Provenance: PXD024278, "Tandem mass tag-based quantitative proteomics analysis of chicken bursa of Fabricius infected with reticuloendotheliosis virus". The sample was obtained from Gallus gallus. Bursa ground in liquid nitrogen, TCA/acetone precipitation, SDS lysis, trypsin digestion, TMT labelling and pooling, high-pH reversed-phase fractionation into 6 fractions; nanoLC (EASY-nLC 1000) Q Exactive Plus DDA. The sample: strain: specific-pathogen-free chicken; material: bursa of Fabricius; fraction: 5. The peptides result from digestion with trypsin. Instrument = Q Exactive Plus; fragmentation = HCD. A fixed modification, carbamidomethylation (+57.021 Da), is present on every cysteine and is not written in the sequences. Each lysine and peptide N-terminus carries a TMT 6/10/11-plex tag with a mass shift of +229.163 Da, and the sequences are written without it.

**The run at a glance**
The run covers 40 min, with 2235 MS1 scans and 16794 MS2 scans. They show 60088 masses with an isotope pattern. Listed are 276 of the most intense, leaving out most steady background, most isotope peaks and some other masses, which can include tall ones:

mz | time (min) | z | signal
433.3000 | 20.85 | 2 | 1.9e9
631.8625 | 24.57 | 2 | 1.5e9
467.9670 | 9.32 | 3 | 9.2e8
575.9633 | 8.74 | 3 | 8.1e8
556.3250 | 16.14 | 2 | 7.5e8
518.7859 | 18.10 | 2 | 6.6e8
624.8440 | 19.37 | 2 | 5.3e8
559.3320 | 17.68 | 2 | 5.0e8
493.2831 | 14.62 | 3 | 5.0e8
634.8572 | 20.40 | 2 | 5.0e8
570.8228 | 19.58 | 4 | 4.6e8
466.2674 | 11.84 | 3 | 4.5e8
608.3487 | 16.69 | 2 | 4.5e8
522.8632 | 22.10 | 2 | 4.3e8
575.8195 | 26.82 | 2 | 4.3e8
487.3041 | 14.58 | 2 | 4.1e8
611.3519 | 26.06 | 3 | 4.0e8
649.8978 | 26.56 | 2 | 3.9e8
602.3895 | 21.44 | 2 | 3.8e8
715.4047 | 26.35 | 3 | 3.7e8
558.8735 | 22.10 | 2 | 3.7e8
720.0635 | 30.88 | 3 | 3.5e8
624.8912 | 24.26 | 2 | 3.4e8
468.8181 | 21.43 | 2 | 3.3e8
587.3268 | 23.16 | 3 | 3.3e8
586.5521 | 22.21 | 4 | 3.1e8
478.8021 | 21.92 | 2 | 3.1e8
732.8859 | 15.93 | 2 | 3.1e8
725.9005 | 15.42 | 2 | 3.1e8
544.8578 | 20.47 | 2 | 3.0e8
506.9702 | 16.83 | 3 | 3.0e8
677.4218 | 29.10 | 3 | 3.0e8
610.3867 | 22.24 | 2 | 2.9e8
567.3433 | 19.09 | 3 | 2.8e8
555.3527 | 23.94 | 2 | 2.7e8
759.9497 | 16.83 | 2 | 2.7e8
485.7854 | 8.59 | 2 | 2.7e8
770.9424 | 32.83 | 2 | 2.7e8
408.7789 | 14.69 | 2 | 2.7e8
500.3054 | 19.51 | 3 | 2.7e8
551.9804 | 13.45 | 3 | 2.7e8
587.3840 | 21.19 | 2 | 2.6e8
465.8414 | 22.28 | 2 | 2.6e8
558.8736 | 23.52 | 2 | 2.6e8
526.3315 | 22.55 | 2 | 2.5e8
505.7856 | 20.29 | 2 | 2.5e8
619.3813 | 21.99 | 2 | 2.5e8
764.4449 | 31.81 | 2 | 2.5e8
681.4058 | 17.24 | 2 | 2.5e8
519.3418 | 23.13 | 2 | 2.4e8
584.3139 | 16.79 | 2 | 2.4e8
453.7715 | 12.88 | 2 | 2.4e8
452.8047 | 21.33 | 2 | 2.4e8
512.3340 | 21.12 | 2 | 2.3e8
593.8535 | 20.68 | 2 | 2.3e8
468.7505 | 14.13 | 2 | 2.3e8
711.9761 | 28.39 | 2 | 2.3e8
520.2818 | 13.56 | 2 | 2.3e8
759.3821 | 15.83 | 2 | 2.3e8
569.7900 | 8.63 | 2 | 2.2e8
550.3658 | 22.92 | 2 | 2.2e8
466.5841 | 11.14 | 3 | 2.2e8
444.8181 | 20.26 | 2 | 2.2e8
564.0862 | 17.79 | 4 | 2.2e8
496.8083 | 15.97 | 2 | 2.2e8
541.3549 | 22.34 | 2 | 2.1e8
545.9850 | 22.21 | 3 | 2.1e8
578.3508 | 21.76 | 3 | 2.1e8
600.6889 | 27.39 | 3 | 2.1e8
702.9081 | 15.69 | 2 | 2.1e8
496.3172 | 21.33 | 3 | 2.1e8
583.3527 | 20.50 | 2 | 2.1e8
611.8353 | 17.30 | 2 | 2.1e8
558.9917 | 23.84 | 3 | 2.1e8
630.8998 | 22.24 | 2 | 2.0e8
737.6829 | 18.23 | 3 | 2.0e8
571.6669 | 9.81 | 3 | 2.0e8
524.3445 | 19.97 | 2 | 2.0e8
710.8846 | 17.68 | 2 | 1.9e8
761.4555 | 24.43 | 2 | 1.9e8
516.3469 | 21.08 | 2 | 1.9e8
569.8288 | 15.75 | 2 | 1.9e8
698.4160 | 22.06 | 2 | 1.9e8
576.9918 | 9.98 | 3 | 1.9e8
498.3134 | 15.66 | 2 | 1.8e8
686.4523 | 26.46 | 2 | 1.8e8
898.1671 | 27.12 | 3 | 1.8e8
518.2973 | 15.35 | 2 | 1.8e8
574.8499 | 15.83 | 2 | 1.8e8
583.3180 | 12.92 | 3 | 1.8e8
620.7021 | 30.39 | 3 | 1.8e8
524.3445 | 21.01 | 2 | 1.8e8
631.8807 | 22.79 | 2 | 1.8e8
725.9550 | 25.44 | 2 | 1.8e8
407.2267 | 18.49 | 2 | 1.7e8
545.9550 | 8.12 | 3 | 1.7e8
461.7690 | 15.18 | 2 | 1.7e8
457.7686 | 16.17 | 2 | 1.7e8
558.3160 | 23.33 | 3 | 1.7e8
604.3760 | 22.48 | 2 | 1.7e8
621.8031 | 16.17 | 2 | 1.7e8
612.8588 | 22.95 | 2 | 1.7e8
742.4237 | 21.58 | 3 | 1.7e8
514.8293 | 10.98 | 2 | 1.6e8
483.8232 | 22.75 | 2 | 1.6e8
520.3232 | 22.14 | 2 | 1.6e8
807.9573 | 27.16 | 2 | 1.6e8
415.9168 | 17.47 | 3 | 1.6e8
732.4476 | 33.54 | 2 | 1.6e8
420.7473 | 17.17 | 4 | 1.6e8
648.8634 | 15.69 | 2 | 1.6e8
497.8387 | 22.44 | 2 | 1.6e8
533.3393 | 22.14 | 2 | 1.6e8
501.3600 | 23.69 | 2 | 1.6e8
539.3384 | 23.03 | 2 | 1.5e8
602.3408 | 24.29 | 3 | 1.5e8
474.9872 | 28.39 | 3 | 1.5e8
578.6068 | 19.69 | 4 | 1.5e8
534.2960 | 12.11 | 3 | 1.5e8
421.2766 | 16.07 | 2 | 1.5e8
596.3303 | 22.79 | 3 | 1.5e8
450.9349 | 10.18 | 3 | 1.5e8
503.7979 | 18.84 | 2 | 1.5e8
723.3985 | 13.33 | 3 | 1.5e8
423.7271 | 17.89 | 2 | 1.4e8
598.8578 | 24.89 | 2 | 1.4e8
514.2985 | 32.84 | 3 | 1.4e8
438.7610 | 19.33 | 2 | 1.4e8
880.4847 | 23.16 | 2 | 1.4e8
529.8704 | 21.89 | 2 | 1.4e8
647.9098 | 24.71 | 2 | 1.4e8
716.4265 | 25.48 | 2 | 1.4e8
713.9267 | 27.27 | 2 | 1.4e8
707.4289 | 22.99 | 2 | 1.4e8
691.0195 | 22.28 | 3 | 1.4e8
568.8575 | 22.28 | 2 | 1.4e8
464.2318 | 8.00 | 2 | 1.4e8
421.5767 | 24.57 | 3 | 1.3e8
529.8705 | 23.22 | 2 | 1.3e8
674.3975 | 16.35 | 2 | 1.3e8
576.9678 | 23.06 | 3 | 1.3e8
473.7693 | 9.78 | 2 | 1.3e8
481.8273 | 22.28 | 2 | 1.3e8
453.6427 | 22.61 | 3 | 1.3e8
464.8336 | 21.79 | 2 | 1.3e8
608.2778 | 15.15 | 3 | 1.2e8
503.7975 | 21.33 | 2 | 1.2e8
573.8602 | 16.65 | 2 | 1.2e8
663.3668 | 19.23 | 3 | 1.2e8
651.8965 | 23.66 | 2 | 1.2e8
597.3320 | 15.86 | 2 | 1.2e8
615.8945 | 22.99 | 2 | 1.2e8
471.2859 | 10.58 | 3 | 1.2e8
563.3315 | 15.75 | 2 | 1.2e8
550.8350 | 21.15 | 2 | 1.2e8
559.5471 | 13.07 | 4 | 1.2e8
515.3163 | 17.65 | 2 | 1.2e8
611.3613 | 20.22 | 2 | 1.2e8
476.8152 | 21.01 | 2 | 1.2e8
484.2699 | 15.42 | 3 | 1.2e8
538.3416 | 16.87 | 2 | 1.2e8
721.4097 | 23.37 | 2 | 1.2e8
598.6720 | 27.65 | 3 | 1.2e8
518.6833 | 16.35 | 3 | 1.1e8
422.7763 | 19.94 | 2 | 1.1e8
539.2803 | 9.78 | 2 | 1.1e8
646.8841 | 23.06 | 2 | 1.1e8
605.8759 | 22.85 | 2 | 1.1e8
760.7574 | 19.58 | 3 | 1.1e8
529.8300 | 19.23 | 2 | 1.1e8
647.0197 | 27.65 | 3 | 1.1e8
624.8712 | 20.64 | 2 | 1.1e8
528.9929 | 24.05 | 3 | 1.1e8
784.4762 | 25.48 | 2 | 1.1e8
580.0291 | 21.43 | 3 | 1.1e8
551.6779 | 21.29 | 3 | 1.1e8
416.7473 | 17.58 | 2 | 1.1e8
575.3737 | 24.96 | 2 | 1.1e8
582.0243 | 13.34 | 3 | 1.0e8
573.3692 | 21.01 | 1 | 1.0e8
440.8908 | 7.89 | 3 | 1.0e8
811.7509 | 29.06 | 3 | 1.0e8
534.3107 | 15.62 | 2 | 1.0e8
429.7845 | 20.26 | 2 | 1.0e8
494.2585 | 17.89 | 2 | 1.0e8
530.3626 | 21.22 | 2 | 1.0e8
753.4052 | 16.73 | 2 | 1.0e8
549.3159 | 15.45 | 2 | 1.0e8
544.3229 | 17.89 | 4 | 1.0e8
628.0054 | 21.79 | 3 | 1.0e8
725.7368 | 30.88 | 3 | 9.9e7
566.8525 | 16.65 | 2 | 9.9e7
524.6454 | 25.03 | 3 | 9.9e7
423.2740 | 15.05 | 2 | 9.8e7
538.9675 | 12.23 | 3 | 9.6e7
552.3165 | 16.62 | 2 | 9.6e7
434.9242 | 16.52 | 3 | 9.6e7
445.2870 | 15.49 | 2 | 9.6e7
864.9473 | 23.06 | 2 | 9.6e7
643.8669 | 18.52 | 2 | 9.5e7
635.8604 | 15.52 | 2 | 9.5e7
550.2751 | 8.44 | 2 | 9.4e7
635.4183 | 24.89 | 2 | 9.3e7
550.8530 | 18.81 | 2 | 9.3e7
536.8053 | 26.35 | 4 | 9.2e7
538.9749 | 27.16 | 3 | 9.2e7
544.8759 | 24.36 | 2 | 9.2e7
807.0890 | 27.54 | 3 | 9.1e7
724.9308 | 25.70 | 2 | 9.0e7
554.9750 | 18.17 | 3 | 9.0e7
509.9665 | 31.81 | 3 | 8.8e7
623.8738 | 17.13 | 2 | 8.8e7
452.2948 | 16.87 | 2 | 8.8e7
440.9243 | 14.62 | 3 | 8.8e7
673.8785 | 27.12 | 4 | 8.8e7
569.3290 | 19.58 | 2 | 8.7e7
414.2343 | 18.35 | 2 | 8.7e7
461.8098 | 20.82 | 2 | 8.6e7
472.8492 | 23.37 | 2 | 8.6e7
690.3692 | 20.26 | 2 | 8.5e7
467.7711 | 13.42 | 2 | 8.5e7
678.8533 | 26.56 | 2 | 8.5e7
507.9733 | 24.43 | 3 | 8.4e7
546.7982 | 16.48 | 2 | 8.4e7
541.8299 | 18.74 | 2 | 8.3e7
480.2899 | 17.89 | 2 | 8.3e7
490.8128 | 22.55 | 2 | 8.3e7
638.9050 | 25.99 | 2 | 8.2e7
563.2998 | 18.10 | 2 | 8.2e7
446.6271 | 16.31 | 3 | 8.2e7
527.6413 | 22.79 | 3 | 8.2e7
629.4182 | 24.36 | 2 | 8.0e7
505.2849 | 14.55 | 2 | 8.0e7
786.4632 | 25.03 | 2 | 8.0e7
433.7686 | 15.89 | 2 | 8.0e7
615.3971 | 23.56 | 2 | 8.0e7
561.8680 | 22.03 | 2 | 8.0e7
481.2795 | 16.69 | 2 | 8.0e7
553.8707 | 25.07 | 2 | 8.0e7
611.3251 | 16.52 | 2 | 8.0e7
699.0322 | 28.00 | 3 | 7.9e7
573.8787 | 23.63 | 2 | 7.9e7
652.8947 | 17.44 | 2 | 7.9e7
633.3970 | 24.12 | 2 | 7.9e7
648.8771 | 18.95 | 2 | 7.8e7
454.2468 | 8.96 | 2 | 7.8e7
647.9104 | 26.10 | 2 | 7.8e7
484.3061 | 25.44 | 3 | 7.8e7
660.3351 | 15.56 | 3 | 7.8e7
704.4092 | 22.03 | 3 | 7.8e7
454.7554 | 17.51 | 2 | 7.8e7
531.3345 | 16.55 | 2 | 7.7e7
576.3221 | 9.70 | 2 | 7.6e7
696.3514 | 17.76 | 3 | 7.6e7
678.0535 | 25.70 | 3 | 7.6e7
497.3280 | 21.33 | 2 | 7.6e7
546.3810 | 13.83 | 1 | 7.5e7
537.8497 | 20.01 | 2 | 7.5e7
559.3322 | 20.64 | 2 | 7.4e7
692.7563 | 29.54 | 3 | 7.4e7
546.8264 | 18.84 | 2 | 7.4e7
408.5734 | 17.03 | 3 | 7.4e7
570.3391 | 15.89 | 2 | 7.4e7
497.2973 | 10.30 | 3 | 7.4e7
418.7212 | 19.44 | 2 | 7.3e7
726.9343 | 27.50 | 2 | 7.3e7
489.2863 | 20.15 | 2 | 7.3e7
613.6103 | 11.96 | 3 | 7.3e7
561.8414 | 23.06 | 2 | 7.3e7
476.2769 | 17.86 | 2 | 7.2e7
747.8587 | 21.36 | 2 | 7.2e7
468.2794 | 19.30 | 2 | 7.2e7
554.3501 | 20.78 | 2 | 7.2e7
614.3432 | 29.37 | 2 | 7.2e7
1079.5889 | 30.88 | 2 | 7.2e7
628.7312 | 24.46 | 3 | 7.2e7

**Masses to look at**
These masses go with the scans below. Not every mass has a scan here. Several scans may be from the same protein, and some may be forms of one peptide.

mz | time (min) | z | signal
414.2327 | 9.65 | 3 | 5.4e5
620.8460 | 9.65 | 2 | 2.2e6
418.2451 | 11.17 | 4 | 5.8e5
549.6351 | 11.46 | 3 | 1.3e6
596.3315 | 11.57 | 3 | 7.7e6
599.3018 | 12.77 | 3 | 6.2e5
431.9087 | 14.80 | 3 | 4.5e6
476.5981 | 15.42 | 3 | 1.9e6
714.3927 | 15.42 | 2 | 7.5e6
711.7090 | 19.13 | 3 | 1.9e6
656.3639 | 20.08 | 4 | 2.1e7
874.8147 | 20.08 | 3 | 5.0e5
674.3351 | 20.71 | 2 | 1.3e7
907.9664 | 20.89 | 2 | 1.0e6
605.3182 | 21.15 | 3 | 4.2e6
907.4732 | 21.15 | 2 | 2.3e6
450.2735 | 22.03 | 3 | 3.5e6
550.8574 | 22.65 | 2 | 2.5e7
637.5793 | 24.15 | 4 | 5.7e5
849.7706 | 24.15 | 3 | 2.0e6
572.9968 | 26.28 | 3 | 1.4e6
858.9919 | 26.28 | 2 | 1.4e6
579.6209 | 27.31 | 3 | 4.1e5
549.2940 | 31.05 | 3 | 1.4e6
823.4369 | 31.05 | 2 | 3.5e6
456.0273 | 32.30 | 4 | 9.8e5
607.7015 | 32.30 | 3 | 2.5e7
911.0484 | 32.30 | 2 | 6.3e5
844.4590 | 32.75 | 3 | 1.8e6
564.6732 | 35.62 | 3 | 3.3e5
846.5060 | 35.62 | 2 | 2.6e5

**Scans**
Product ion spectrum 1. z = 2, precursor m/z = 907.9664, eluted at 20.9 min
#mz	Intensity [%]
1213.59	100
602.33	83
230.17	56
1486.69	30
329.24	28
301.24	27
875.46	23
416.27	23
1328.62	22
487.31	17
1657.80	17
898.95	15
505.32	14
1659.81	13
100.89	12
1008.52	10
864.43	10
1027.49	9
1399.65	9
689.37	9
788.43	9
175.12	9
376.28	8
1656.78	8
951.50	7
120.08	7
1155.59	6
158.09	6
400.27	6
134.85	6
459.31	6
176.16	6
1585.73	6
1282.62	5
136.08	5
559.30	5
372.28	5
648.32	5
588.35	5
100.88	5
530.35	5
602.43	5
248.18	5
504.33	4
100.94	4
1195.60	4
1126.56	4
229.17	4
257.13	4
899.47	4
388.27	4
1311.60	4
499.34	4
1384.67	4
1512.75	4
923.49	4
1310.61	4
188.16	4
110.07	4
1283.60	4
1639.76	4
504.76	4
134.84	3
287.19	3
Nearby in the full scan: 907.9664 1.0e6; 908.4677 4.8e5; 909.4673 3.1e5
Rank 1: VSAN[Deamidated]SVYGFTGAQAGR (prob. 99%)
Identified fragments: 120.08 (immonium F), 136.08 (immonium Y), 158.09 (y1-NH3), 175.12 (y1), 230.17 (tag ion), 257.13 (internal-GAQ), 301.24 (a1), 329.24 (b1), 388.27 (a2), 416.27 (b2), 459.31 (a3), 487.31 (b3), 559.30 (y6), 602.33 (b4), 689.37 (b5), 788.43 (b6), 864.43 (y9), 898.95 (prec-H2O++), 951.50 (b7), 1008.52 (b8), 1027.49 (y10), 1126.56 (y11), 1155.59 (b9), 1213.59 (y12), 1310.61 (y13-H2O), 1311.60 (y13-NH3), 1328.62 (y13), 1399.65 (y14), 1486.69 (y15), 1512.75 (b13)

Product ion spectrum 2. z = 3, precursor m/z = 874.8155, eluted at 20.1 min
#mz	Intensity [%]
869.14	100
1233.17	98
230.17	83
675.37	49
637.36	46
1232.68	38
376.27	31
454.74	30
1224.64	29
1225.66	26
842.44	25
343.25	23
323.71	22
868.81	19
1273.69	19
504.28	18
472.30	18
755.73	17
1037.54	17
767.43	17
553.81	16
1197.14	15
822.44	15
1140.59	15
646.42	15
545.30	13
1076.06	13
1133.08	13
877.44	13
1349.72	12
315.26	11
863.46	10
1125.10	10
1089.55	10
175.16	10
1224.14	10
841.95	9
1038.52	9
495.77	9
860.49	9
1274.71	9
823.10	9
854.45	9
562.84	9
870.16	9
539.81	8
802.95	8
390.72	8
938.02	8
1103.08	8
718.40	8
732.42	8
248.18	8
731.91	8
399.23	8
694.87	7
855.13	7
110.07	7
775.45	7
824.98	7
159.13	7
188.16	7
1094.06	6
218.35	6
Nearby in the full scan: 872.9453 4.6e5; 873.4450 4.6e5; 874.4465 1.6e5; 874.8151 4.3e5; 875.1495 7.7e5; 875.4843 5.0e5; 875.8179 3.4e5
Rank 1: IEFEEKDIAANEENRK (prob. 99%)
Identified fragments: 230.17 (tag ion), 315.26 (a1), 323.71 (y3++), 343.25 (b1), 376.27 (y1), 472.30 (b2), 545.30 (y7++), 637.36 (y9++), 646.42 (y3), 675.37 (b7++), 694.87 (y10++), 731.91 (b8++), 732.42 (b8++ M+1), 767.43 (b9++), 775.45 (y4), 802.95 (b10++), 868.81 (prec-H2O+++), 869.14 (prec-NH3+++), 877.44 (b5), 938.02 (y12++), 1037.54 (b14-NH3++), 1076.06 (y14++), 1140.59 (y15++), 1273.69 (y9), 1349.72 (b7)

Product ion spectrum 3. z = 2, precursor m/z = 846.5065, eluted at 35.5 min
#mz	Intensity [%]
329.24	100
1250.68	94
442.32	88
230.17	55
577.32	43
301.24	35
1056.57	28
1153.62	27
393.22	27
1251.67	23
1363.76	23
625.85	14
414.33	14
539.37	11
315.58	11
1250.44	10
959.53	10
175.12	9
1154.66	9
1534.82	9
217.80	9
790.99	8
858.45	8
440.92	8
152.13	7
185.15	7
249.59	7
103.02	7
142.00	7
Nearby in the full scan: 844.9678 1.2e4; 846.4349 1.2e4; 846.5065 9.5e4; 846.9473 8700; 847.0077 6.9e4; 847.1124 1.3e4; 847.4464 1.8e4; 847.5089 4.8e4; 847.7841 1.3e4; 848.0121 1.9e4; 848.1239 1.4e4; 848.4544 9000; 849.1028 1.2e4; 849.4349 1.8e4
Rank 1: VLPPPGPALLDAFR (prob. 99%)
Identified fragments: 175.12 (y1), 230.17 (tag ion), 301.24 (a1), 329.24 (b1), 393.22 (y3), 414.33 (a2), 442.32 (b2), 539.37 (b3), 577.32 (y11++), 625.85 (y12++), 959.53 (y9), 1056.57 (y10), 1250.68 (y12), 1363.76 (y13)

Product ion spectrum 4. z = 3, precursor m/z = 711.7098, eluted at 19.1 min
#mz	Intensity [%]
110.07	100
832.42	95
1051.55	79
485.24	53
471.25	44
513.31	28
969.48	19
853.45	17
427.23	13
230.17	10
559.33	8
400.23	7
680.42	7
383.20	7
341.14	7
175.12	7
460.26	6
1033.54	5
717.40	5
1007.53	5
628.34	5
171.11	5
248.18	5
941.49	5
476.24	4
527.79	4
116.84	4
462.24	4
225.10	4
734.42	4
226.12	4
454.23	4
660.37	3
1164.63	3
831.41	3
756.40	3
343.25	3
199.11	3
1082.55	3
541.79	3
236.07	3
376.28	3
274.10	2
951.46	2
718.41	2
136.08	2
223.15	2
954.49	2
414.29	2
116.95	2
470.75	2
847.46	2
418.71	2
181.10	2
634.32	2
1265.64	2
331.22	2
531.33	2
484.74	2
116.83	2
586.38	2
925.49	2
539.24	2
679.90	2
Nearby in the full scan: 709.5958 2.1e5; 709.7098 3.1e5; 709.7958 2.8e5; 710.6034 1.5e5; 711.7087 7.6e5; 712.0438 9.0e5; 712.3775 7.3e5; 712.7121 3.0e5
Rank 1: TEVTGDHIPTPQDLPQR (prob. 99%)
Identified fragments: 110.07 (immonium H), 171.11 (internal-PT-CO), 175.12 (y1), 181.10 (internal-PT-H2O), 199.11 (internal-PT), 226.12 (internal-PQ), 230.17 (tag ion), 274.10 (internal-TGD), 331.22 (b1), 341.14 (internal-PQD), 383.20 (y3-NH3), 400.23 (y3), 418.71 (y7-NH3++), 427.23 (y7++), 454.23 (internal-PQDL), 460.26 (b2), 476.24 (b7-H2O++), 485.24 (b7++), 513.31 (y4), 531.33 (a3), 539.24 (internal-PTPQD), 541.79 (b8++), 559.33 (b3), 628.34 (y5), 660.37 (b4), 717.40 (b5), 756.40 (y6), 832.42 (b6), 853.45 (y7), 941.49 (a7), 954.49 (y8), 969.48 (b7), 1033.54 (y9-H2O), 1051.55 (y9), 1164.63 (y10)

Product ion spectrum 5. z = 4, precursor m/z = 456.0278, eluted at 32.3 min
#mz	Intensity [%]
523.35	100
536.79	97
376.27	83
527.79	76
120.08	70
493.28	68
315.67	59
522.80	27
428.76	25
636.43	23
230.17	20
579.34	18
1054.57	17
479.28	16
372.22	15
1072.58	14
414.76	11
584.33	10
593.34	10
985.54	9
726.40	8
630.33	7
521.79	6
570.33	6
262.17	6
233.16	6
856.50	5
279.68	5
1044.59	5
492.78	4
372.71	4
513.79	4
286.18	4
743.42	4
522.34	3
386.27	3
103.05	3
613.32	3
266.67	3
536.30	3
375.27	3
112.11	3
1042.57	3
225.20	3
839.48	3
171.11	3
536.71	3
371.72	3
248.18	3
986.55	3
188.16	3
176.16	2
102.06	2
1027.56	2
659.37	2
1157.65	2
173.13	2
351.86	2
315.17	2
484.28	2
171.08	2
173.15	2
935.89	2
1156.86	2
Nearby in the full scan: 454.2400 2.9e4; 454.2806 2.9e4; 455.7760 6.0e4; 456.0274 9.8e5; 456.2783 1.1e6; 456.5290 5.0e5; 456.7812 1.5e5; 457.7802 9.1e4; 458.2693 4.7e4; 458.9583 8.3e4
Rank 1: REDILESILFK (prob. 99%)
Identified fragments: 102.06 (immonium E), 120.08 (immonium F), 230.17 (tag ion), 262.17 (y2++), 315.67 (b3++), 372.22 (b4++), 376.27 (y1), 386.27 (b1), 428.76 (b5++), 484.28 (b6-H2O++), 493.28 (b6++), 523.35 (y2), 527.79 (b7-H2O++), 536.79 (b7++), 584.33 (b8-H2O++), 593.34 (b8++), 613.32 (b3-NH3), 630.33 (b3), 636.43 (y3), 726.40 (b4-NH3), 743.42 (b4), 839.48 (b5-NH3), 856.50 (b5), 985.54 (b6), 1044.59 (a7), 1054.57 (b7-H2O), 1072.58 (b7)

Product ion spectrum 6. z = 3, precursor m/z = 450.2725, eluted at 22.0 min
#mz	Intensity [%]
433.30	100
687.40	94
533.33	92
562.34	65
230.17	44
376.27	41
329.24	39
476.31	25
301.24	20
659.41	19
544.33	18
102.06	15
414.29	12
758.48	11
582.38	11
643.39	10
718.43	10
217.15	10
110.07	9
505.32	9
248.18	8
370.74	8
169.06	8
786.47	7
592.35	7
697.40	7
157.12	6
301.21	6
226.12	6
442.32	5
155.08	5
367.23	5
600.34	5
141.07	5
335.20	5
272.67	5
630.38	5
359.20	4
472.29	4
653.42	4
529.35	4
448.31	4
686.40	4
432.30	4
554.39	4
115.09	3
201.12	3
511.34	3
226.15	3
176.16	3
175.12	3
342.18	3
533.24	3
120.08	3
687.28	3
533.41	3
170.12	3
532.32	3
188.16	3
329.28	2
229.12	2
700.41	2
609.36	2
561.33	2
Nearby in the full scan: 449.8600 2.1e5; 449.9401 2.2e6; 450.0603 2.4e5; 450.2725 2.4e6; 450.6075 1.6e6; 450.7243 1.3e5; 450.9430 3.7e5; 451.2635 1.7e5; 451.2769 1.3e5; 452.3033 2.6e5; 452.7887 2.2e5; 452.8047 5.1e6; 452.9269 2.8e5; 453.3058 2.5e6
Rank 1: VFGPGVEGK with an M+1 precursor (prob. 90%)
Identified fragments: 102.06 (immonium E), 120.08 (immonium F), 155.08 (internal-GP), 201.12 (internal-VE-CO), 217.15 (y2++), 229.12 (internal-VE), 230.17 (tag ion), 272.67 (y3-H2O++), 301.24 (a1), 329.24 (b1), 376.27 (y1), 433.30 (y2), 448.31 (a2), 476.31 (b2), 533.33 (b3), 544.33 (y3-H2O), 562.34 (y3), 630.38 (b4), 643.39 (y4-H2O), 659.41 (a5), 687.40 (b5), 700.41 (y5-H2O), 718.43 (y5), 758.48 (a6), 786.47 (b6)

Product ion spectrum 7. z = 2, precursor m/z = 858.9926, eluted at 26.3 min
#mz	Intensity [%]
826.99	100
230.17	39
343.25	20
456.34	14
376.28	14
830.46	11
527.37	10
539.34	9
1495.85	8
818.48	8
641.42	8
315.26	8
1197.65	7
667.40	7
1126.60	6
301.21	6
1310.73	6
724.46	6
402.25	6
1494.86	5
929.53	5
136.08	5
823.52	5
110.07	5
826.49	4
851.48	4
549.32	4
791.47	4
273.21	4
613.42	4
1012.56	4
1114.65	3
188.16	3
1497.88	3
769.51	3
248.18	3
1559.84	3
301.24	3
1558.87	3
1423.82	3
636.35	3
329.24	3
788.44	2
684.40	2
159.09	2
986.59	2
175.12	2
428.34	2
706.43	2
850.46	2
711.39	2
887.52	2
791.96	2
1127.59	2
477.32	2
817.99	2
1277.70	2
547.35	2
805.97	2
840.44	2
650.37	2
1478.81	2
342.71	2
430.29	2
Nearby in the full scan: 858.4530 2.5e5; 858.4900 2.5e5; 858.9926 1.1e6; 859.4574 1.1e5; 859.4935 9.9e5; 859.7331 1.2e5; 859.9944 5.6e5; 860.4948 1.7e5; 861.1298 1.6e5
Rank 1: LLANM[Oxidation]VYQYK (prob. 99%)
Identified fragments: 136.08 (immonium Y), 230.17 (tag ion), 315.26 (a1), 343.25 (b1), 376.28 (y1), 428.34 (a2), 456.34 (b2), 527.37 (b3), 539.34 (y2), 613.42 (a4), 641.42 (b4), 650.37 (y3-NH3), 667.40 (y3), 724.46 (b5-CH4SO), 823.52 (b6-CH4SO), 826.99 (prec-CH4SO++), 830.46 (y4), 887.52 (b6), 929.53 (y5), 1012.56 (y6-CH4SO), 1114.65 (b8-CH4SO), 1126.60 (y7-CH4SO), 1197.65 (y8-CH4SO), 1277.70 (b9-CH4SO), 1310.73 (y9-CH4SO)

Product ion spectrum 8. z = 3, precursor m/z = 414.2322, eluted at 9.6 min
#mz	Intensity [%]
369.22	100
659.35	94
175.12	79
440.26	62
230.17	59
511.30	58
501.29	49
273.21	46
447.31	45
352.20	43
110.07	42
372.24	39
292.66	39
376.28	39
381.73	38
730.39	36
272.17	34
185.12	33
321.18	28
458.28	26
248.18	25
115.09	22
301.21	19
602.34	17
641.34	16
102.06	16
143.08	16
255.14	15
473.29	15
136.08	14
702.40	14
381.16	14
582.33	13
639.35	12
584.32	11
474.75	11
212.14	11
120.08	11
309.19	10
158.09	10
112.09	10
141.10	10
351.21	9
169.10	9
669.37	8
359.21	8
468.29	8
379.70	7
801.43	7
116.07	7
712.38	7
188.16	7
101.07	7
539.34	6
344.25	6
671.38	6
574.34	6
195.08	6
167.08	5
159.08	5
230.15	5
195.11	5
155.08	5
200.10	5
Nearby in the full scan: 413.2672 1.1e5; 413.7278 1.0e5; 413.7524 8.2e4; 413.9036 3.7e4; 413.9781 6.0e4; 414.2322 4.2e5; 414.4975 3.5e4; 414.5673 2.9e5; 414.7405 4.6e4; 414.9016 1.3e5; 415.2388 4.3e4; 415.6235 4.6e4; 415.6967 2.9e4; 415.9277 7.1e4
Rank 1: AAETGAAAPPR (prob. 99%)
Identified fragments: 102.06 (immonium E), 112.09 (immonium R-NH3), 115.09 (internal-AA-CO), 141.10 (internal-AP-CO), 143.08 (internal-AA), 158.09 (y1-NH3), 159.08 (internal-TG), 169.10 (internal-AP), 175.12 (y1), 185.12 (y3++), 195.11 (internal-PP), 200.10 (internal-GAA), 230.17 (tag ion), 255.14 (y2-NH3), 272.17 (y2), 273.21 (a1), 301.21 (b1), 344.25 (a2), 351.21 (y3-H2O), 352.20 (y3-NH3), 369.22 (y3), 372.24 (b2), 440.26 (y4), 473.29 (a3), 501.29 (b3), 511.30 (y5), 574.34 (a4), 582.33 (y6), 584.32 (b4-H2O), 602.34 (b4), 639.35 (y7), 641.34 (b5-H2O), 659.35 (b5), 702.40 (a6), 712.38 (b6-H2O), 730.39 (b6), 801.43 (b7)

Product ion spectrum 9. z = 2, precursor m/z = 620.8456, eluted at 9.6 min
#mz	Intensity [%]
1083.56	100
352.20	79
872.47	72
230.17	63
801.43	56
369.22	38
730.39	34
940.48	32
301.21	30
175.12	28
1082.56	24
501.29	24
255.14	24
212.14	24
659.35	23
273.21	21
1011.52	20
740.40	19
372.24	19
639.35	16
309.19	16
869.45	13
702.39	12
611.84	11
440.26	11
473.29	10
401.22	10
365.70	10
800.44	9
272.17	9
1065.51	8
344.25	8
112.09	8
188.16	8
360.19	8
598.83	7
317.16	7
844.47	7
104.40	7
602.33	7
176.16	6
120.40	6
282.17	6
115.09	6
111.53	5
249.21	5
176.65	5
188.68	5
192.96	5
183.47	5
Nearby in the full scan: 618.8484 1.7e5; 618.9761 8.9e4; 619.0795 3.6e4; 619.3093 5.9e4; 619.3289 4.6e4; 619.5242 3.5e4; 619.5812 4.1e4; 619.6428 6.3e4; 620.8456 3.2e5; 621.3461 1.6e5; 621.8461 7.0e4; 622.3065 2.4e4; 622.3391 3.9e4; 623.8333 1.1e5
The same neutral mass as scan 8, in a different charge state and at about the same time. Shared peaks include that scan's b5, b6, b7, y1, y2, y3, y4 and y7.
Rank 1: AAETGAAAPPR (prob. 99%)
Identified fragments: 112.09 (immonium R-NH3), 175.12 (y1), 230.17 (tag ion), 255.14 (y2-NH3), 272.17 (y2), 273.21 (a1), 301.21 (b1), 344.25 (a2), 352.20 (y3-NH3), 369.22 (y3), 372.24 (b2), 440.26 (y4), 473.29 (a3), 501.29 (b3), 611.84 (prec-H2O++), 639.35 (y7), 659.35 (b5), 702.39 (a6), 730.39 (b6), 740.40 (y8), 801.43 (b7), 844.47 (a8), 869.45 (y9), 872.47 (b8), 940.48 (y10)

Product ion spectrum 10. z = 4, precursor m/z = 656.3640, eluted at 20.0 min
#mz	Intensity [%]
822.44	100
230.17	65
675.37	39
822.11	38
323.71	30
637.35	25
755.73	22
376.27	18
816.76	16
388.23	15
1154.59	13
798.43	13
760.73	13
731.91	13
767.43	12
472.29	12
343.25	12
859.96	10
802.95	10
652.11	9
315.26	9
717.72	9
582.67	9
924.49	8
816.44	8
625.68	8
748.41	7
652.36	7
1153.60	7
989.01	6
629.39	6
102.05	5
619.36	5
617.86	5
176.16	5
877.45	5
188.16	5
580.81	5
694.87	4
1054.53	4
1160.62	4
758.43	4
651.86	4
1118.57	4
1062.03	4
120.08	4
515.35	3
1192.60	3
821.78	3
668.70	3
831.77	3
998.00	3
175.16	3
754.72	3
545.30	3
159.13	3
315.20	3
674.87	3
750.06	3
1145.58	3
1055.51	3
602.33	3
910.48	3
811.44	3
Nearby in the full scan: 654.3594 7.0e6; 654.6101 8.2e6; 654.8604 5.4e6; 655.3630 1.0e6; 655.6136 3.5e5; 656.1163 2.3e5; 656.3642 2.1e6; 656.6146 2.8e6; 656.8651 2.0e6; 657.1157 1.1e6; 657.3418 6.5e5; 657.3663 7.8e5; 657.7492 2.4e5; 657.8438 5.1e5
The same neutral mass as scan 2, at another charge and at about the same time. Recurring here: that scan's b8++, b9++, b10++, y1, y3++, y7++, y9++ and y10++.
Rank 1: IEFEEKDIAANEENRK (prob. 99%)
Identified fragments: 102.05 (immonium E), 120.08 (immonium F), 230.17 (tag ion), 315.20 (y3-NH3++), 315.26 (a1), 323.71 (y3++), 343.25 (b1), 376.27 (y1), 388.23 (y4++), 472.29 (b2), 515.35 (y2-NH3), 545.30 (y7++), 580.81 (y8++), 582.67 (y11+++), 602.33 (internal-EKD), 617.86 (b6++), 619.36 (b3), 625.68 (y12+++), 629.39 (y3-NH3), 637.35 (y9++), 651.86 (prec-H2O++++), 652.11 (prec-NH3++++), 652.36 (prec-NH3++++ M+1), 668.70 (y13+++), 675.37 (b7++), 694.87 (y10++), 717.72 (y14+++), 731.91 (b8++), 748.41 (b4), 758.43 (y4-NH3), 760.73 (y15+++), 767.43 (b9++), 802.95 (b10++), 859.96 (b11++), 877.45 (b5), 924.49 (b12++), 989.01 (b13++), 1160.62 (y8)

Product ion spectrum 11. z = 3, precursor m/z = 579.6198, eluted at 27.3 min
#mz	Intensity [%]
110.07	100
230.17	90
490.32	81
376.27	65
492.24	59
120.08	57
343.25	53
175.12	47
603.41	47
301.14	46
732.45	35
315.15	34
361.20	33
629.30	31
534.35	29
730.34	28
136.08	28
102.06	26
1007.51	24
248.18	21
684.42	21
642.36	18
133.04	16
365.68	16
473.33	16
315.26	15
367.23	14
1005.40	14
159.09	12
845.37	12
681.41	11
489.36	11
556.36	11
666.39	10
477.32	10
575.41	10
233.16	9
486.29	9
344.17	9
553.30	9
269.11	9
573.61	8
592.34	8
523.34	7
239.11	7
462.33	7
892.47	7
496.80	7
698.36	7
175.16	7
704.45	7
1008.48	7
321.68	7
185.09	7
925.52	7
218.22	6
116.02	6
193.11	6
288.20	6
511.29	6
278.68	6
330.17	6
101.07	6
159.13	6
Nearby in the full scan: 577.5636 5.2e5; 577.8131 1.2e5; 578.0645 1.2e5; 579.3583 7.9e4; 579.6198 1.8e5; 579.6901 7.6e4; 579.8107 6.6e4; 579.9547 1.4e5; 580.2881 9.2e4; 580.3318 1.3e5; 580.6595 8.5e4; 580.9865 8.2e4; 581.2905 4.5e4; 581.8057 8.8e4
Rank 1: LFLECDTHMWR (prob. 99%)
Identified fragments: 102.06 (immonium E), 110.07 (immonium H), 120.08 (immonium F), 133.04 (immonium C(cam)), 159.09 (immonium W), 175.12 (y1), 230.17 (tag ion), 239.11 (internal-TH), 269.11 (internal-HM), 315.15 (y4++), 315.26 (a1), 343.25 (b1), 344.17 (y2-NH3), 361.20 (y2), 365.68 (y5++), 462.33 (a2), 490.32 (b2), 492.24 (y3), 573.61 (prec-H2O+++), 575.41 (a3), 603.41 (b3), 629.30 (y4), 704.45 (a4), 730.34 (y5), 732.45 (b4), 845.37 (y6), 1005.40 (y7), 1007.51 (b6)

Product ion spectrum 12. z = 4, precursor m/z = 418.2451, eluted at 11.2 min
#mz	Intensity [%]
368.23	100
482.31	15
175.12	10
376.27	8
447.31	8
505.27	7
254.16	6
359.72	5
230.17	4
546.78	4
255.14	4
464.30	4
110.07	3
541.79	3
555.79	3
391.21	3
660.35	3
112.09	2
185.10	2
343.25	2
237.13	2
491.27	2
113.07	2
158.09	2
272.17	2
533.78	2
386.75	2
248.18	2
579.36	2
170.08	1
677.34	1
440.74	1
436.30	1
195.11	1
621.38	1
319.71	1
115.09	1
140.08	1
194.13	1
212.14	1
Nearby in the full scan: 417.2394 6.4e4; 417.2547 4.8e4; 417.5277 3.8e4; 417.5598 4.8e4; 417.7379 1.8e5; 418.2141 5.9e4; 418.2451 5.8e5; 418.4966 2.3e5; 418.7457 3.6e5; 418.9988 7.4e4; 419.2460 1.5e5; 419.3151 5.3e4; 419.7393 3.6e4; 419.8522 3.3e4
Rank 1: ERHEVETLAK (prob. 99%)
Identified fragments: 110.07 (immonium H), 112.09 (immonium R-NH3), 230.17 (tag ion), 376.27 (y1), 391.21 (b4++), 440.74 (b5++), 447.31 (y2), 505.27 (b6++), 546.78 (b7-H2O++), 555.79 (b7++)

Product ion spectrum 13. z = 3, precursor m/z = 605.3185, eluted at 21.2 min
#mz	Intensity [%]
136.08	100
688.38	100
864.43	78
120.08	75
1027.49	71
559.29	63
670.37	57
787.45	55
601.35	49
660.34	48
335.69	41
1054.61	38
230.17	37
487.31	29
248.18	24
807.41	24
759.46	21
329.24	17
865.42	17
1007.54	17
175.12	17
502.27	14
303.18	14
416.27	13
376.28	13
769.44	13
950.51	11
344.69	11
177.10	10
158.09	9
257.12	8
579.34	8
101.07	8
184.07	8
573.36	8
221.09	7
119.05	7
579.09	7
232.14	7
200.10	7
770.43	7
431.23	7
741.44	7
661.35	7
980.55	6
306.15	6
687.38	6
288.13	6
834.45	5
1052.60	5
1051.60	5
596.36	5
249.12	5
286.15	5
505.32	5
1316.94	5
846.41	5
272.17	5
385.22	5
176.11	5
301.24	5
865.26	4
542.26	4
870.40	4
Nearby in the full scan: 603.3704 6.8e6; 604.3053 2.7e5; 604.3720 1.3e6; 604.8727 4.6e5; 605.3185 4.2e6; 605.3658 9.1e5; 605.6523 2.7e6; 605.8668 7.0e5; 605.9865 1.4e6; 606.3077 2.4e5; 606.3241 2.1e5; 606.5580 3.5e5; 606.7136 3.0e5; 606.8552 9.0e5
Against scan 1, this peptide measures about 0.98 Da lighter. The peaks in common include that scan's b1, b2, b3, y1, y6, y9 and y10. Moved by the same mass: that scan's b4 to 601.35, b5 to 688.38, b6 to 787.45, b7 to 950.51, b8 to 1007.54.
Rank 1: VSANSVYGFTGAQAGR (prob. 99%)
Identified fragments: 101.07 (immonium Q), 120.08 (immonium F), 136.08 (immonium Y), 158.09 (y1-NH3), 175.12 (y1), 200.10 (internal-AQ), 221.09 (internal-YG), 230.17 (tag ion), 232.14 (y2), 249.12 (internal-FT), 257.12 (internal-GAQ), 286.15 (y3-NH3), 288.13 (internal-GFT-H2O), 301.24 (a1), 303.18 (y3), 306.15 (internal-GFT), 329.24 (b1), 416.27 (b2), 431.23 (y4), 487.31 (b3), 502.27 (y5), 542.26 (y6-NH3), 559.29 (y6), 573.36 (a4), 601.35 (b4), 660.34 (y7), 670.37 (b5-H2O), 688.38 (b5), 759.46 (a6), 769.44 (b6-H2O), 770.43 (b6-NH3), 787.45 (b6), 807.41 (y8), 864.43 (y9), 950.51 (b7), 1007.54 (b8), 1027.49 (y10)

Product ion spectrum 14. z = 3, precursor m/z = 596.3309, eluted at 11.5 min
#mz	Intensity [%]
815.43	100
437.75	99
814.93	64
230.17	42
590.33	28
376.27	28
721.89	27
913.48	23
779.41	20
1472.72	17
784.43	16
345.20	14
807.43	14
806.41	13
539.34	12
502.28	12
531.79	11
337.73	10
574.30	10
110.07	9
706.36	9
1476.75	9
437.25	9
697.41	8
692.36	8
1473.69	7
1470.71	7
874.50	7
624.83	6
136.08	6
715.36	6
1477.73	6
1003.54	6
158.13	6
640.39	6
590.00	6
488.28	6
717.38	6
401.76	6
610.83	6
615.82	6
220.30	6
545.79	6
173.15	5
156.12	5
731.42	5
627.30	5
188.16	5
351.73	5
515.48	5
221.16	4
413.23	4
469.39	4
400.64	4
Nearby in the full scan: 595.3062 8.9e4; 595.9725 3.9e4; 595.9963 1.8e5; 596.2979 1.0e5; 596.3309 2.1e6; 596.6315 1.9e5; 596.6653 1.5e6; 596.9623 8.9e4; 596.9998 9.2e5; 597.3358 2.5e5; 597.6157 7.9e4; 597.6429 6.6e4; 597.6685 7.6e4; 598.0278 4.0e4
Rank 1: DKGDESGTYK (prob. 99%)
Identified fragments: 136.08 (immonium Y), 230.17 (tag ion), 345.20 (b1), 351.73 (b2++), 376.27 (y1), 437.75 (b4++), 502.28 (b5++), 539.34 (y2), 545.79 (b6++), 574.30 (b7++), 590.33 (prec-H2O+++), 615.82 (b8-H2O++), 640.39 (y3), 697.41 (y4), 706.36 (b9++), 721.89 (y9++), 784.43 (y5), 874.50 (b4), 913.48 (y6), 1003.54 (b5)

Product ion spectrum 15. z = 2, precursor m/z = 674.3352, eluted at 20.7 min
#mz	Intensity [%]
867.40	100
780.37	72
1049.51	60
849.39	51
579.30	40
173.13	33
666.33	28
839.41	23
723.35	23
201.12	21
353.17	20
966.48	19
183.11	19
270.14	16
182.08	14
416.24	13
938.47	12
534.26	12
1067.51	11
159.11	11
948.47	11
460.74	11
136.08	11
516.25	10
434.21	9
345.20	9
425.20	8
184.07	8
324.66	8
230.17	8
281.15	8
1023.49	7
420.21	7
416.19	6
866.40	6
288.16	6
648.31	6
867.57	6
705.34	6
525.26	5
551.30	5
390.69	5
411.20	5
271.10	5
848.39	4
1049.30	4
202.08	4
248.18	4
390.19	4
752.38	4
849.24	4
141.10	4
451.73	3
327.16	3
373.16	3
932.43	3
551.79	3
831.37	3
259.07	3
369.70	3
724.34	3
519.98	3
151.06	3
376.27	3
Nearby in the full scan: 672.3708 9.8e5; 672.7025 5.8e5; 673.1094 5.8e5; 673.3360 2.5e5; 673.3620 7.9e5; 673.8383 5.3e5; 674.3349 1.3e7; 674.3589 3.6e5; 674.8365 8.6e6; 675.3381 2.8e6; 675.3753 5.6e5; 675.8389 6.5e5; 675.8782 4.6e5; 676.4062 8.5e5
Rank 1: DAYSGGSVTVY (prob. 99%)
Identified fragments: 136.08 (immonium Y), 173.13 (internal-VT-CO), 182.08 (y1), 183.11 (internal-VT-H2O), 184.07 (internal-SGG-H2O), 201.12 (internal-VT), 202.08 (internal-SGG), 230.17 (tag ion), 270.14 (internal-SVT-H2O), 281.15 (y2), 288.16 (internal-SVT), 345.20 (b1), 551.30 (a3), 579.30 (b3), 648.31 (b4-H2O), 666.33 (b4), 705.34 (b5-H2O), 723.35 (b5), 752.38 (a6), 780.37 (b6), 839.41 (a7), 849.39 (b7-H2O), 867.40 (b7), 932.43 (y9), 938.47 (a8), 966.48 (b8), 1049.51 (b9-H2O), 1067.51 (b9)

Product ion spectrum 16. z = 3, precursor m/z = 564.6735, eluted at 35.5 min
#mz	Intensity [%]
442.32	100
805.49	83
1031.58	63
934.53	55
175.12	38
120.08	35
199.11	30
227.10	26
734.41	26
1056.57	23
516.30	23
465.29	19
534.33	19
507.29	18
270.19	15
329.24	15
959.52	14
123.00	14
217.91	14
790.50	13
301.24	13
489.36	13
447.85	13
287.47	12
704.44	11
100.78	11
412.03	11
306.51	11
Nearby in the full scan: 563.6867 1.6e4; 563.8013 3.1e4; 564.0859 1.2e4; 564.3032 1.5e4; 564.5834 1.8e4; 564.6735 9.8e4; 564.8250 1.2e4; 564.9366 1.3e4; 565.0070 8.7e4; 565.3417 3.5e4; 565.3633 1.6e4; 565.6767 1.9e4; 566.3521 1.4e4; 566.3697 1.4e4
The same neutral mass as scan 3, in a different charge state and at about the same time. The peaks in common include scan 3's b1, b2, y1, y9 and y10.
Rank 1: VLPPPGPALLDAFR (prob. 99%)
Identified fragments: 120.08 (immonium F), 175.12 (y1), 301.24 (a1), 329.24 (b1), 442.32 (b2), 734.41 (y6), 790.50 (b6), 959.52 (y9), 1056.57 (y10)

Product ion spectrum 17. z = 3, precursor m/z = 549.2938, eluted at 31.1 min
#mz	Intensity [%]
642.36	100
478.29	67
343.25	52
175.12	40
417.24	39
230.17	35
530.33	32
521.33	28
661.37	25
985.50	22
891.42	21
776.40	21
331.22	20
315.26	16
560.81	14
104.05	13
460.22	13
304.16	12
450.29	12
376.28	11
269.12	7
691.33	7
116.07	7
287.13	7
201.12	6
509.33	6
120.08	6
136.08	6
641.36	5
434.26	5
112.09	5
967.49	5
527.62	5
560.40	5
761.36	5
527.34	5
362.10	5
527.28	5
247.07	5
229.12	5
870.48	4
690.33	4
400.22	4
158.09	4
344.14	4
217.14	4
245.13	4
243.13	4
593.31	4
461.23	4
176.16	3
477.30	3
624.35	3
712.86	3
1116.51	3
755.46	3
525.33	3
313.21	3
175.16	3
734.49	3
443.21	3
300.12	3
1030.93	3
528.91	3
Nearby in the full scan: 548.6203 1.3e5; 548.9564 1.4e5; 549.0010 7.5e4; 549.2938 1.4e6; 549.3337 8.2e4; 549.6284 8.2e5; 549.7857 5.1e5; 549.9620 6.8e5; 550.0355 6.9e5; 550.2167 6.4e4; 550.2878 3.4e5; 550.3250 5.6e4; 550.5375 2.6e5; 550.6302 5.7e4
Rank 1: LPSDLDDMLIER (prob. 99%)
Identified fragments: 104.05 (immonium M), 112.09 (immonium R-NH3), 158.09 (y1-NH3), 175.12 (y1), 201.12 (internal-DL-CO), 229.12 (internal-DL), 230.17 (tag ion), 243.13 (internal-IE), 247.07 (internal-DM), 287.13 (y2-NH3), 300.12 (internal-PSD), 304.16 (y2), 315.26 (a1), 343.25 (b1), 344.14 (internal-DLD), 362.10 (internal-DDM), 400.22 (y3-NH3), 417.24 (y3), 509.33 (b3-H2O), 530.33 (y4), 624.35 (b4-H2O), 642.36 (b4), 661.37 (y5), 776.40 (y6), 870.48 (b6), 891.42 (y7), 967.49 (b7-H2O), 985.50 (b7)

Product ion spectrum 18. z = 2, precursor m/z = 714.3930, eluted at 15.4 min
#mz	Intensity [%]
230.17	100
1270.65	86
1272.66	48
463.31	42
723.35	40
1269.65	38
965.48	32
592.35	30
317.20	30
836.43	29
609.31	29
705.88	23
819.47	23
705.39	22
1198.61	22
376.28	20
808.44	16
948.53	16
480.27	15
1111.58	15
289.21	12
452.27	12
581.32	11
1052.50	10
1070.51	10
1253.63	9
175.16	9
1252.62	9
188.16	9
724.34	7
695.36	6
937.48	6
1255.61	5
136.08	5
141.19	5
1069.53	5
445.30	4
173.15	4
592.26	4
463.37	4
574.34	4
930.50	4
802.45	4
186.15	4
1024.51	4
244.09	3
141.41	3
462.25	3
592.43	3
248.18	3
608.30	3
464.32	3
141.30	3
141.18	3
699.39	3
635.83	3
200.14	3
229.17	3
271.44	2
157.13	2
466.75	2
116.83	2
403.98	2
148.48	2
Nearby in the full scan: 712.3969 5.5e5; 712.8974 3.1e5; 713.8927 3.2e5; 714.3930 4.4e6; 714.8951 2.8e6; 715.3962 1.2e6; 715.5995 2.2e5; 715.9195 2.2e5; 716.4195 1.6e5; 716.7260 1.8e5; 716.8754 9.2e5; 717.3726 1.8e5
Rank 1: SYENIESK (prob. 99%)
Identified fragments: 136.08 (immonium Y), 230.17 (tag ion), 244.09 (internal-EN), 289.21 (a1), 317.20 (b1), 376.28 (y1), 445.30 (y2-H2O), 452.27 (a2), 462.25 (b2-H2O), 463.31 (y2), 480.27 (b2), 574.34 (y3-H2O), 581.32 (a3), 592.35 (y3), 609.31 (b3), 695.36 (a4), 705.39 (prec-H2O++), 705.88 (prec-NH3++), 723.35 (b4), 802.45 (y5-NH3), 808.44 (a5), 819.47 (y5), 836.43 (b5), 930.50 (y6-H2O), 937.48 (a6), 948.53 (y6), 965.48 (b6), 1024.51 (a7), 1052.50 (b7), 1111.58 (y7)

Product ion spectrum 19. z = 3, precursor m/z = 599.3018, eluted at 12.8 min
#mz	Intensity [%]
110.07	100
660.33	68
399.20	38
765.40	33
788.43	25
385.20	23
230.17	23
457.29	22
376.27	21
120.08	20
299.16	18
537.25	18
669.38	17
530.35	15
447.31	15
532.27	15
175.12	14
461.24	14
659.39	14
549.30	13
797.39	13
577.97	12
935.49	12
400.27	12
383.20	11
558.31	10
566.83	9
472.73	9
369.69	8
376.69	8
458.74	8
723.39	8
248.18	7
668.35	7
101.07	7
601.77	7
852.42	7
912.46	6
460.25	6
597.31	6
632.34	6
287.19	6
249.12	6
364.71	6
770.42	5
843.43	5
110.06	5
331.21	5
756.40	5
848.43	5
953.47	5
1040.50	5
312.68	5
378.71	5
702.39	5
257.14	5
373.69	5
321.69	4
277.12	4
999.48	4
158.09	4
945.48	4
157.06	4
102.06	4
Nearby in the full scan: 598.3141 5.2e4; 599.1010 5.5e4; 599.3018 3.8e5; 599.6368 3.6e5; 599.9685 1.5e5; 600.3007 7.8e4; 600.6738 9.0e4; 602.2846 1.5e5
Rank 1: ACAQHFEEM[Oxidation]AK (prob. 99%)
Identified fragments: 101.07 (immonium Q), 102.06 (immonium E), 110.07 (immonium H), 120.08 (immonium F), 230.17 (tag ion), 249.12 (internal-FE-CO), 277.12 (internal-FE), 376.27 (y1), 399.20 (b5++), 447.31 (y2), 461.24 (b2), 472.73 (b6++), 530.35 (y3-CH4SO), 532.27 (b3), 537.25 (b7++), 577.97 (prec-CH4SO+++), 601.77 (b8++), 632.34 (a4), 659.39 (y4-CH4SO), 660.33 (b4), 723.39 (y4), 788.43 (y5-CH4SO), 797.39 (b5), 852.42 (y5)

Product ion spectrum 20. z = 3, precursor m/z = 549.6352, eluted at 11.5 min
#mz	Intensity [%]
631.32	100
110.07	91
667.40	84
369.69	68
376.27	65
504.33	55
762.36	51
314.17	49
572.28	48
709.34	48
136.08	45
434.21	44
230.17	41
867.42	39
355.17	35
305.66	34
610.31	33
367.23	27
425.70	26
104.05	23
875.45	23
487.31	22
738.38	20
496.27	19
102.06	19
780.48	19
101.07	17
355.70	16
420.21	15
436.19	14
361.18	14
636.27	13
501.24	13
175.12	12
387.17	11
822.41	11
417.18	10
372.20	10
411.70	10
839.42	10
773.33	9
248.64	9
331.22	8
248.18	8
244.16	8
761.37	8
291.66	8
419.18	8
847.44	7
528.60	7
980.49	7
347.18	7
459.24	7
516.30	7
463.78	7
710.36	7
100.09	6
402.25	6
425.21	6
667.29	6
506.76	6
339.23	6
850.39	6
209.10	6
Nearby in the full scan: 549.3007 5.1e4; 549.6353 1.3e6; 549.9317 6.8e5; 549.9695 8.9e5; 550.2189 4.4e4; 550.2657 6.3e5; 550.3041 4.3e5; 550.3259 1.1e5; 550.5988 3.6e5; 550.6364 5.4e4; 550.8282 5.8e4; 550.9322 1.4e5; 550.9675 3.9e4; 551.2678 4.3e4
Rank 1: HENQEIYQK (prob. 99%)
Identified fragments: 101.07 (immonium Q), 102.06 (immonium E), 110.07 (immonium H), 136.08 (immonium Y), 230.17 (tag ion), 244.16 (y2-NH3++), 248.64 (b2++), 305.66 (b3++), 339.23 (a1), 361.18 (b4-NH3++), 367.23 (b1), 369.69 (b4++), 376.27 (y1), 425.21 (b5-H2O++), 425.70 (b5-NH3++), 434.21 (b5++), 487.31 (y2-NH3), 496.27 (b2), 504.33 (y2), 610.31 (b3), 667.40 (y3), 738.38 (b4), 780.48 (y4), 839.42 (a5), 850.39 (b5-NH3), 867.42 (b5), 980.49 (b6)
Probable co-eluting peptide: TANDMIHAENM[Oxidation]R (3+), giving 175.12 (y1), 402.25 (b2), 436.19 (y3), 516.30 (b3), 631.32 (b4), 636.27 (y5), 762.36 (b5), 773.33 (y6), 875.45 (b6)

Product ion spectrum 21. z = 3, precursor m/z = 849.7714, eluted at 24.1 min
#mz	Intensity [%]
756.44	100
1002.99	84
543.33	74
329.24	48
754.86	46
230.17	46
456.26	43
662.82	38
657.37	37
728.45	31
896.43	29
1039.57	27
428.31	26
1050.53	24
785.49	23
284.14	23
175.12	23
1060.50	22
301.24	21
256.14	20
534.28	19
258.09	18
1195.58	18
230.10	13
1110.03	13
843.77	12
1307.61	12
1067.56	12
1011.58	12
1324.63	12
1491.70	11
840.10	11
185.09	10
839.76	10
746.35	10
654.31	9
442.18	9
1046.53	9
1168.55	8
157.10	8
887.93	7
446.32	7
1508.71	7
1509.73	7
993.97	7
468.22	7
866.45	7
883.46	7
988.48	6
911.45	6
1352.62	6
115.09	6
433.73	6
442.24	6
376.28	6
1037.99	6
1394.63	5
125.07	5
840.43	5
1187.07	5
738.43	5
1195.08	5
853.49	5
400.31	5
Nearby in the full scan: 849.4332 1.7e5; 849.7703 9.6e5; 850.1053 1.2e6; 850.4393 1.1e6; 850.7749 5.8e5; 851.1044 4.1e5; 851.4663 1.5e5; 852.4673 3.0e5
Rank 1: VVN[Deamidated]GGVPWPSPCPSPSSRPPSR (prob. 99%)
Identified fragments: 157.10 (internal-GV), 175.12 (y1), 185.09 (internal-PS), 230.10 (internal-PC-CO), 230.17 (tag ion), 256.14 (internal-PW-CO), 258.09 (internal-PC), 284.14 (internal-PW), 301.24 (a1), 329.24 (b1), 400.31 (a2), 428.31 (b2), 433.73 (y8-NH3++), 442.18 (internal-PSPC), 442.24 (y8++), 456.26 (y4), 468.22 (internal-PWPS), 534.28 (y10++), 543.33 (b3), 654.31 (y12-NH3++), 657.37 (b5), 662.82 (y12++), 728.45 (a6), 738.43 (b6-H2O), 746.35 (y14-NH3++), 754.86 (y14++), 756.44 (b6), 843.77 (prec-H2O+++), 853.49 (b7), 866.45 (y8-NH3), 896.43 (y16++), 1002.99 (y19++), 1011.58 (a8), 1039.57 (b8), 1046.53 (b18++), 1050.53 (y10-NH3), 1060.50 (y20++), 1067.56 (y10), 1110.03 (y21++), 1307.61 (y12-NH3), 1324.63 (y12), 1394.63 (y13-NH3), 1491.70 (y14-NH3), 1508.71 (y14)

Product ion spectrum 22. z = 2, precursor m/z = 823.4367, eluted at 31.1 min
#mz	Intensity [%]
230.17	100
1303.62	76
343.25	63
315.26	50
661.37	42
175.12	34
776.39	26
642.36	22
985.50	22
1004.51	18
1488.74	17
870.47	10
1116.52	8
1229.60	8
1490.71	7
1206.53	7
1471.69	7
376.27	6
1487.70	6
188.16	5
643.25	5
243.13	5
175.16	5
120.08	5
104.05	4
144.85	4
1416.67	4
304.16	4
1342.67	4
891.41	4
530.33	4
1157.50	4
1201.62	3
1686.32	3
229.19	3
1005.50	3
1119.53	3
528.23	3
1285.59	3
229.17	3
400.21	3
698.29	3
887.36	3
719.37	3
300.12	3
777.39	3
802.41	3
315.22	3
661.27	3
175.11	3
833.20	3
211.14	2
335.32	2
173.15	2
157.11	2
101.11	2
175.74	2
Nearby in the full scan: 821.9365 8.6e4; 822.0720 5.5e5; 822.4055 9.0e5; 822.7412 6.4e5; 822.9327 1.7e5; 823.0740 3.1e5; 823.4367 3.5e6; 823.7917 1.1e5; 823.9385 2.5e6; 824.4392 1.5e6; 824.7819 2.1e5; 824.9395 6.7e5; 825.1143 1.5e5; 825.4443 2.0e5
Same neutral mass as scan 17, at another charge and at about the same time. The peaks in common include that scan's b6, b7, y1, y2, y4, y5, y6 and y7.
Rank 1: LPSDLDDMLIER (prob. 99%)
Identified fragments: 104.05 (immonium M), 157.11 (y1-H2O), 175.12 (y1), 230.17 (tag ion), 243.13 (internal-IE), 300.12 (internal-PSD), 304.16 (y2), 315.26 (a1), 343.25 (b1), 400.21 (y3-NH3), 528.23 (internal-PSDLD), 530.33 (y4), 642.36 (b4), 661.37 (y5), 776.39 (y6), 870.47 (b6), 891.41 (y7), 985.50 (b7), 1004.51 (y8), 1119.53 (y9), 1285.59 (y11-H2O), 1303.62 (y11)

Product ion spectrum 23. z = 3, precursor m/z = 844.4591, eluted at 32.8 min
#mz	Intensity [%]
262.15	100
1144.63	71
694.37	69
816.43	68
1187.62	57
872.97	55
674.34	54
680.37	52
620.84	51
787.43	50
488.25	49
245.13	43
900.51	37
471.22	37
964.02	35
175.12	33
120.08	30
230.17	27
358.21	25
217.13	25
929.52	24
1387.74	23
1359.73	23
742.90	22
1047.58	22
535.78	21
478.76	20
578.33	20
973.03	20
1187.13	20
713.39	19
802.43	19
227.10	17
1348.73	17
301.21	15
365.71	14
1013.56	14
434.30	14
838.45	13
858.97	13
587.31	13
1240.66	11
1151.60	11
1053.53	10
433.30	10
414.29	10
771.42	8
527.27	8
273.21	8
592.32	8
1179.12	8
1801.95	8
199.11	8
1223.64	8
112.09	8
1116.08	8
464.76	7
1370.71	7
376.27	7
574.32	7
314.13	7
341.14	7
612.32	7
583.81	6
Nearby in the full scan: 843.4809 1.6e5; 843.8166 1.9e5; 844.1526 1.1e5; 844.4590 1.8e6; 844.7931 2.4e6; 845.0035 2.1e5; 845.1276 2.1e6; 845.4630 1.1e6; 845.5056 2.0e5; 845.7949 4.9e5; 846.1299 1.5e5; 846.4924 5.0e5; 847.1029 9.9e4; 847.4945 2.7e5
Rank 1: ALCRPENIGFPFLISVPESR (prob. 99%)
Identified fragments: 112.09 (immonium R-NH3), 120.08 (immonium F), 175.12 (y1), 199.11 (internal-PE-CO), 227.10 (internal-PE), 230.17 (tag ion), 245.13 (y2-NH3), 262.15 (y2), 273.21 (a1), 301.21 (b1), 314.13 (internal-PES), 341.14 (internal-PEN), 358.21 (internal-PFL), 365.71 (b4++), 414.29 (b2), 471.22 (y4-NH3), 478.76 (b6++), 488.25 (y4), 527.27 (b7-NH3++), 535.78 (b7++), 574.32 (b3), 583.81 (b8-NH3++), 587.31 (y5), 592.32 (b8++), 612.32 (b9-NH3++), 620.84 (b9++), 674.34 (y6), 694.37 (b10++), 713.39 (b4-NH3), 742.90 (b11++), 787.43 (y7), 816.43 (b12++), 838.45 (prec-H2O+++), 872.97 (b13++), 900.51 (y8), 929.52 (b14++), 964.02 (b15-H2O++), 973.03 (b15++), 1013.56 (b16-H2O++), 1047.58 (y9), 1053.53 (b7-NH3), 1116.08 (y19++), 1144.63 (y10), 1179.12 (b19++), 1223.64 (b9-NH3), 1240.66 (b9), 1348.73 (y12), 1359.73 (a10), 1370.71 (b10-NH3), 1387.74 (b10), 1801.95 (y16)

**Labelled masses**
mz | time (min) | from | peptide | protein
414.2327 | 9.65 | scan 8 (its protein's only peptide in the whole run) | AAETGAAAPPR | AIG1-type G domain-containing protein (A0A8V1A821) (rests on one peptide)
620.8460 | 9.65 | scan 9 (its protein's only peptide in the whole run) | AAETGAAAPPR | AIG1-type G domain-containing protein (A0A8V1A821) (rests on one peptide)
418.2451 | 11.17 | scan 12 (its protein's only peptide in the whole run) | ERHEVETLAK | UBN2 (rests on one peptide)
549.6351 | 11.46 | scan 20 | HENQEIYQK | KPNA1
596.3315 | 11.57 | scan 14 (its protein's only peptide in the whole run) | DKGDESGTYK | C18orf32 (rests on one peptide)
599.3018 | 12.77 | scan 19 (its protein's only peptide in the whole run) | ACAQHFEEM[Oxidation]AK | QSOX2 (rests on one peptide)
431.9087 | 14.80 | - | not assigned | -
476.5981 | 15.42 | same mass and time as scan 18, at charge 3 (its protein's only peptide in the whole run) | SYENIESK | NUGGC (rests on one peptide)
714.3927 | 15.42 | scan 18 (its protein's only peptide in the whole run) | SYENIESK | NUGGC (rests on one peptide)
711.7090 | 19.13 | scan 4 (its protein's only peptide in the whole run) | TEVTGDHIPTPQDLPQR | ARPP19 (rests on one peptide)
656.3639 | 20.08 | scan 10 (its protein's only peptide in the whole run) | IEFEEKDIAANEENRK | SH3BGRL (rests on one peptide)
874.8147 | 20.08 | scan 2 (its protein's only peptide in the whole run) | IEFEEKDIAANEENRK | SH3BGRL (rests on one peptide)
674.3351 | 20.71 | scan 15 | DAYSGGSVTVY | PSMB5
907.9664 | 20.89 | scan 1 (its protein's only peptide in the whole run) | VSAN[Deamidated]SVYGFTGAQAGR | POLD1 (rests on one peptide)
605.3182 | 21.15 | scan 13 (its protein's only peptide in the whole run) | VSANSVYGFTGAQAGR | POLD1 (rests on one peptide)
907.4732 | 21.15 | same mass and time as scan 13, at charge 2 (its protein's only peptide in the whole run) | VSANSVYGFTGAQAGR | POLD1 (rests on one peptide)
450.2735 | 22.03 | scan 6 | VFGPGVEGK with an M+1 precursor | -
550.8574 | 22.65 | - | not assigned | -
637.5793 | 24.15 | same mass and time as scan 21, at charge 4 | VVN[Deamidated]GGVPWPSPCPSPSSRPPSR | ATXN2
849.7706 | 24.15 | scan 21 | VVN[Deamidated]GGVPWPSPCPSPSSRPPSR | ATXN2
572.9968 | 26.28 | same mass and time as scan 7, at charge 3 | LLANM[Oxidation]VYQYK | PSMB5
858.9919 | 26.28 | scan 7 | LLANM[Oxidation]VYQYK | PSMB5
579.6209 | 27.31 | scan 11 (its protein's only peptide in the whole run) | LFLECDTHMWR | XYLT1 (rests on one peptide)
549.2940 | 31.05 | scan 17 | LPSDLDDMLIER | FOXO1
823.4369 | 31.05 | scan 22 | LPSDLDDMLIER | FOXO1
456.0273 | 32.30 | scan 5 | REDILESILFK | ATXN2
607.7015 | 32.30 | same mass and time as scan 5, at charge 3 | REDILESILFK | ATXN2
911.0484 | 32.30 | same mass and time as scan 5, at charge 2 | REDILESILFK | ATXN2
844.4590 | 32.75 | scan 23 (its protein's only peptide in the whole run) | ALCRPENIGFPFLISVPESR | USP19 (rests on one peptide)
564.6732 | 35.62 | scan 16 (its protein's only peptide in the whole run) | VLPPPGPALLDAFR | PPCS (rests on one peptide)
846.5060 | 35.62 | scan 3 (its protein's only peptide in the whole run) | VLPPPGPALLDAFR | PPCS (rests on one peptide)

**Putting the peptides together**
- Scans 5 and 21: 2 peptides of Ataxin 2 (ATXN2, A0A8V1A9A2). These scans cover residues 127-137 and 351-372 of its 1058 residues.
- Scans 7 and 15: 2 peptides of Proteasome subunit beta type-5 (PSMB5, P34065). These scans cover residues 137-146 and 222-232 of its 256 residues.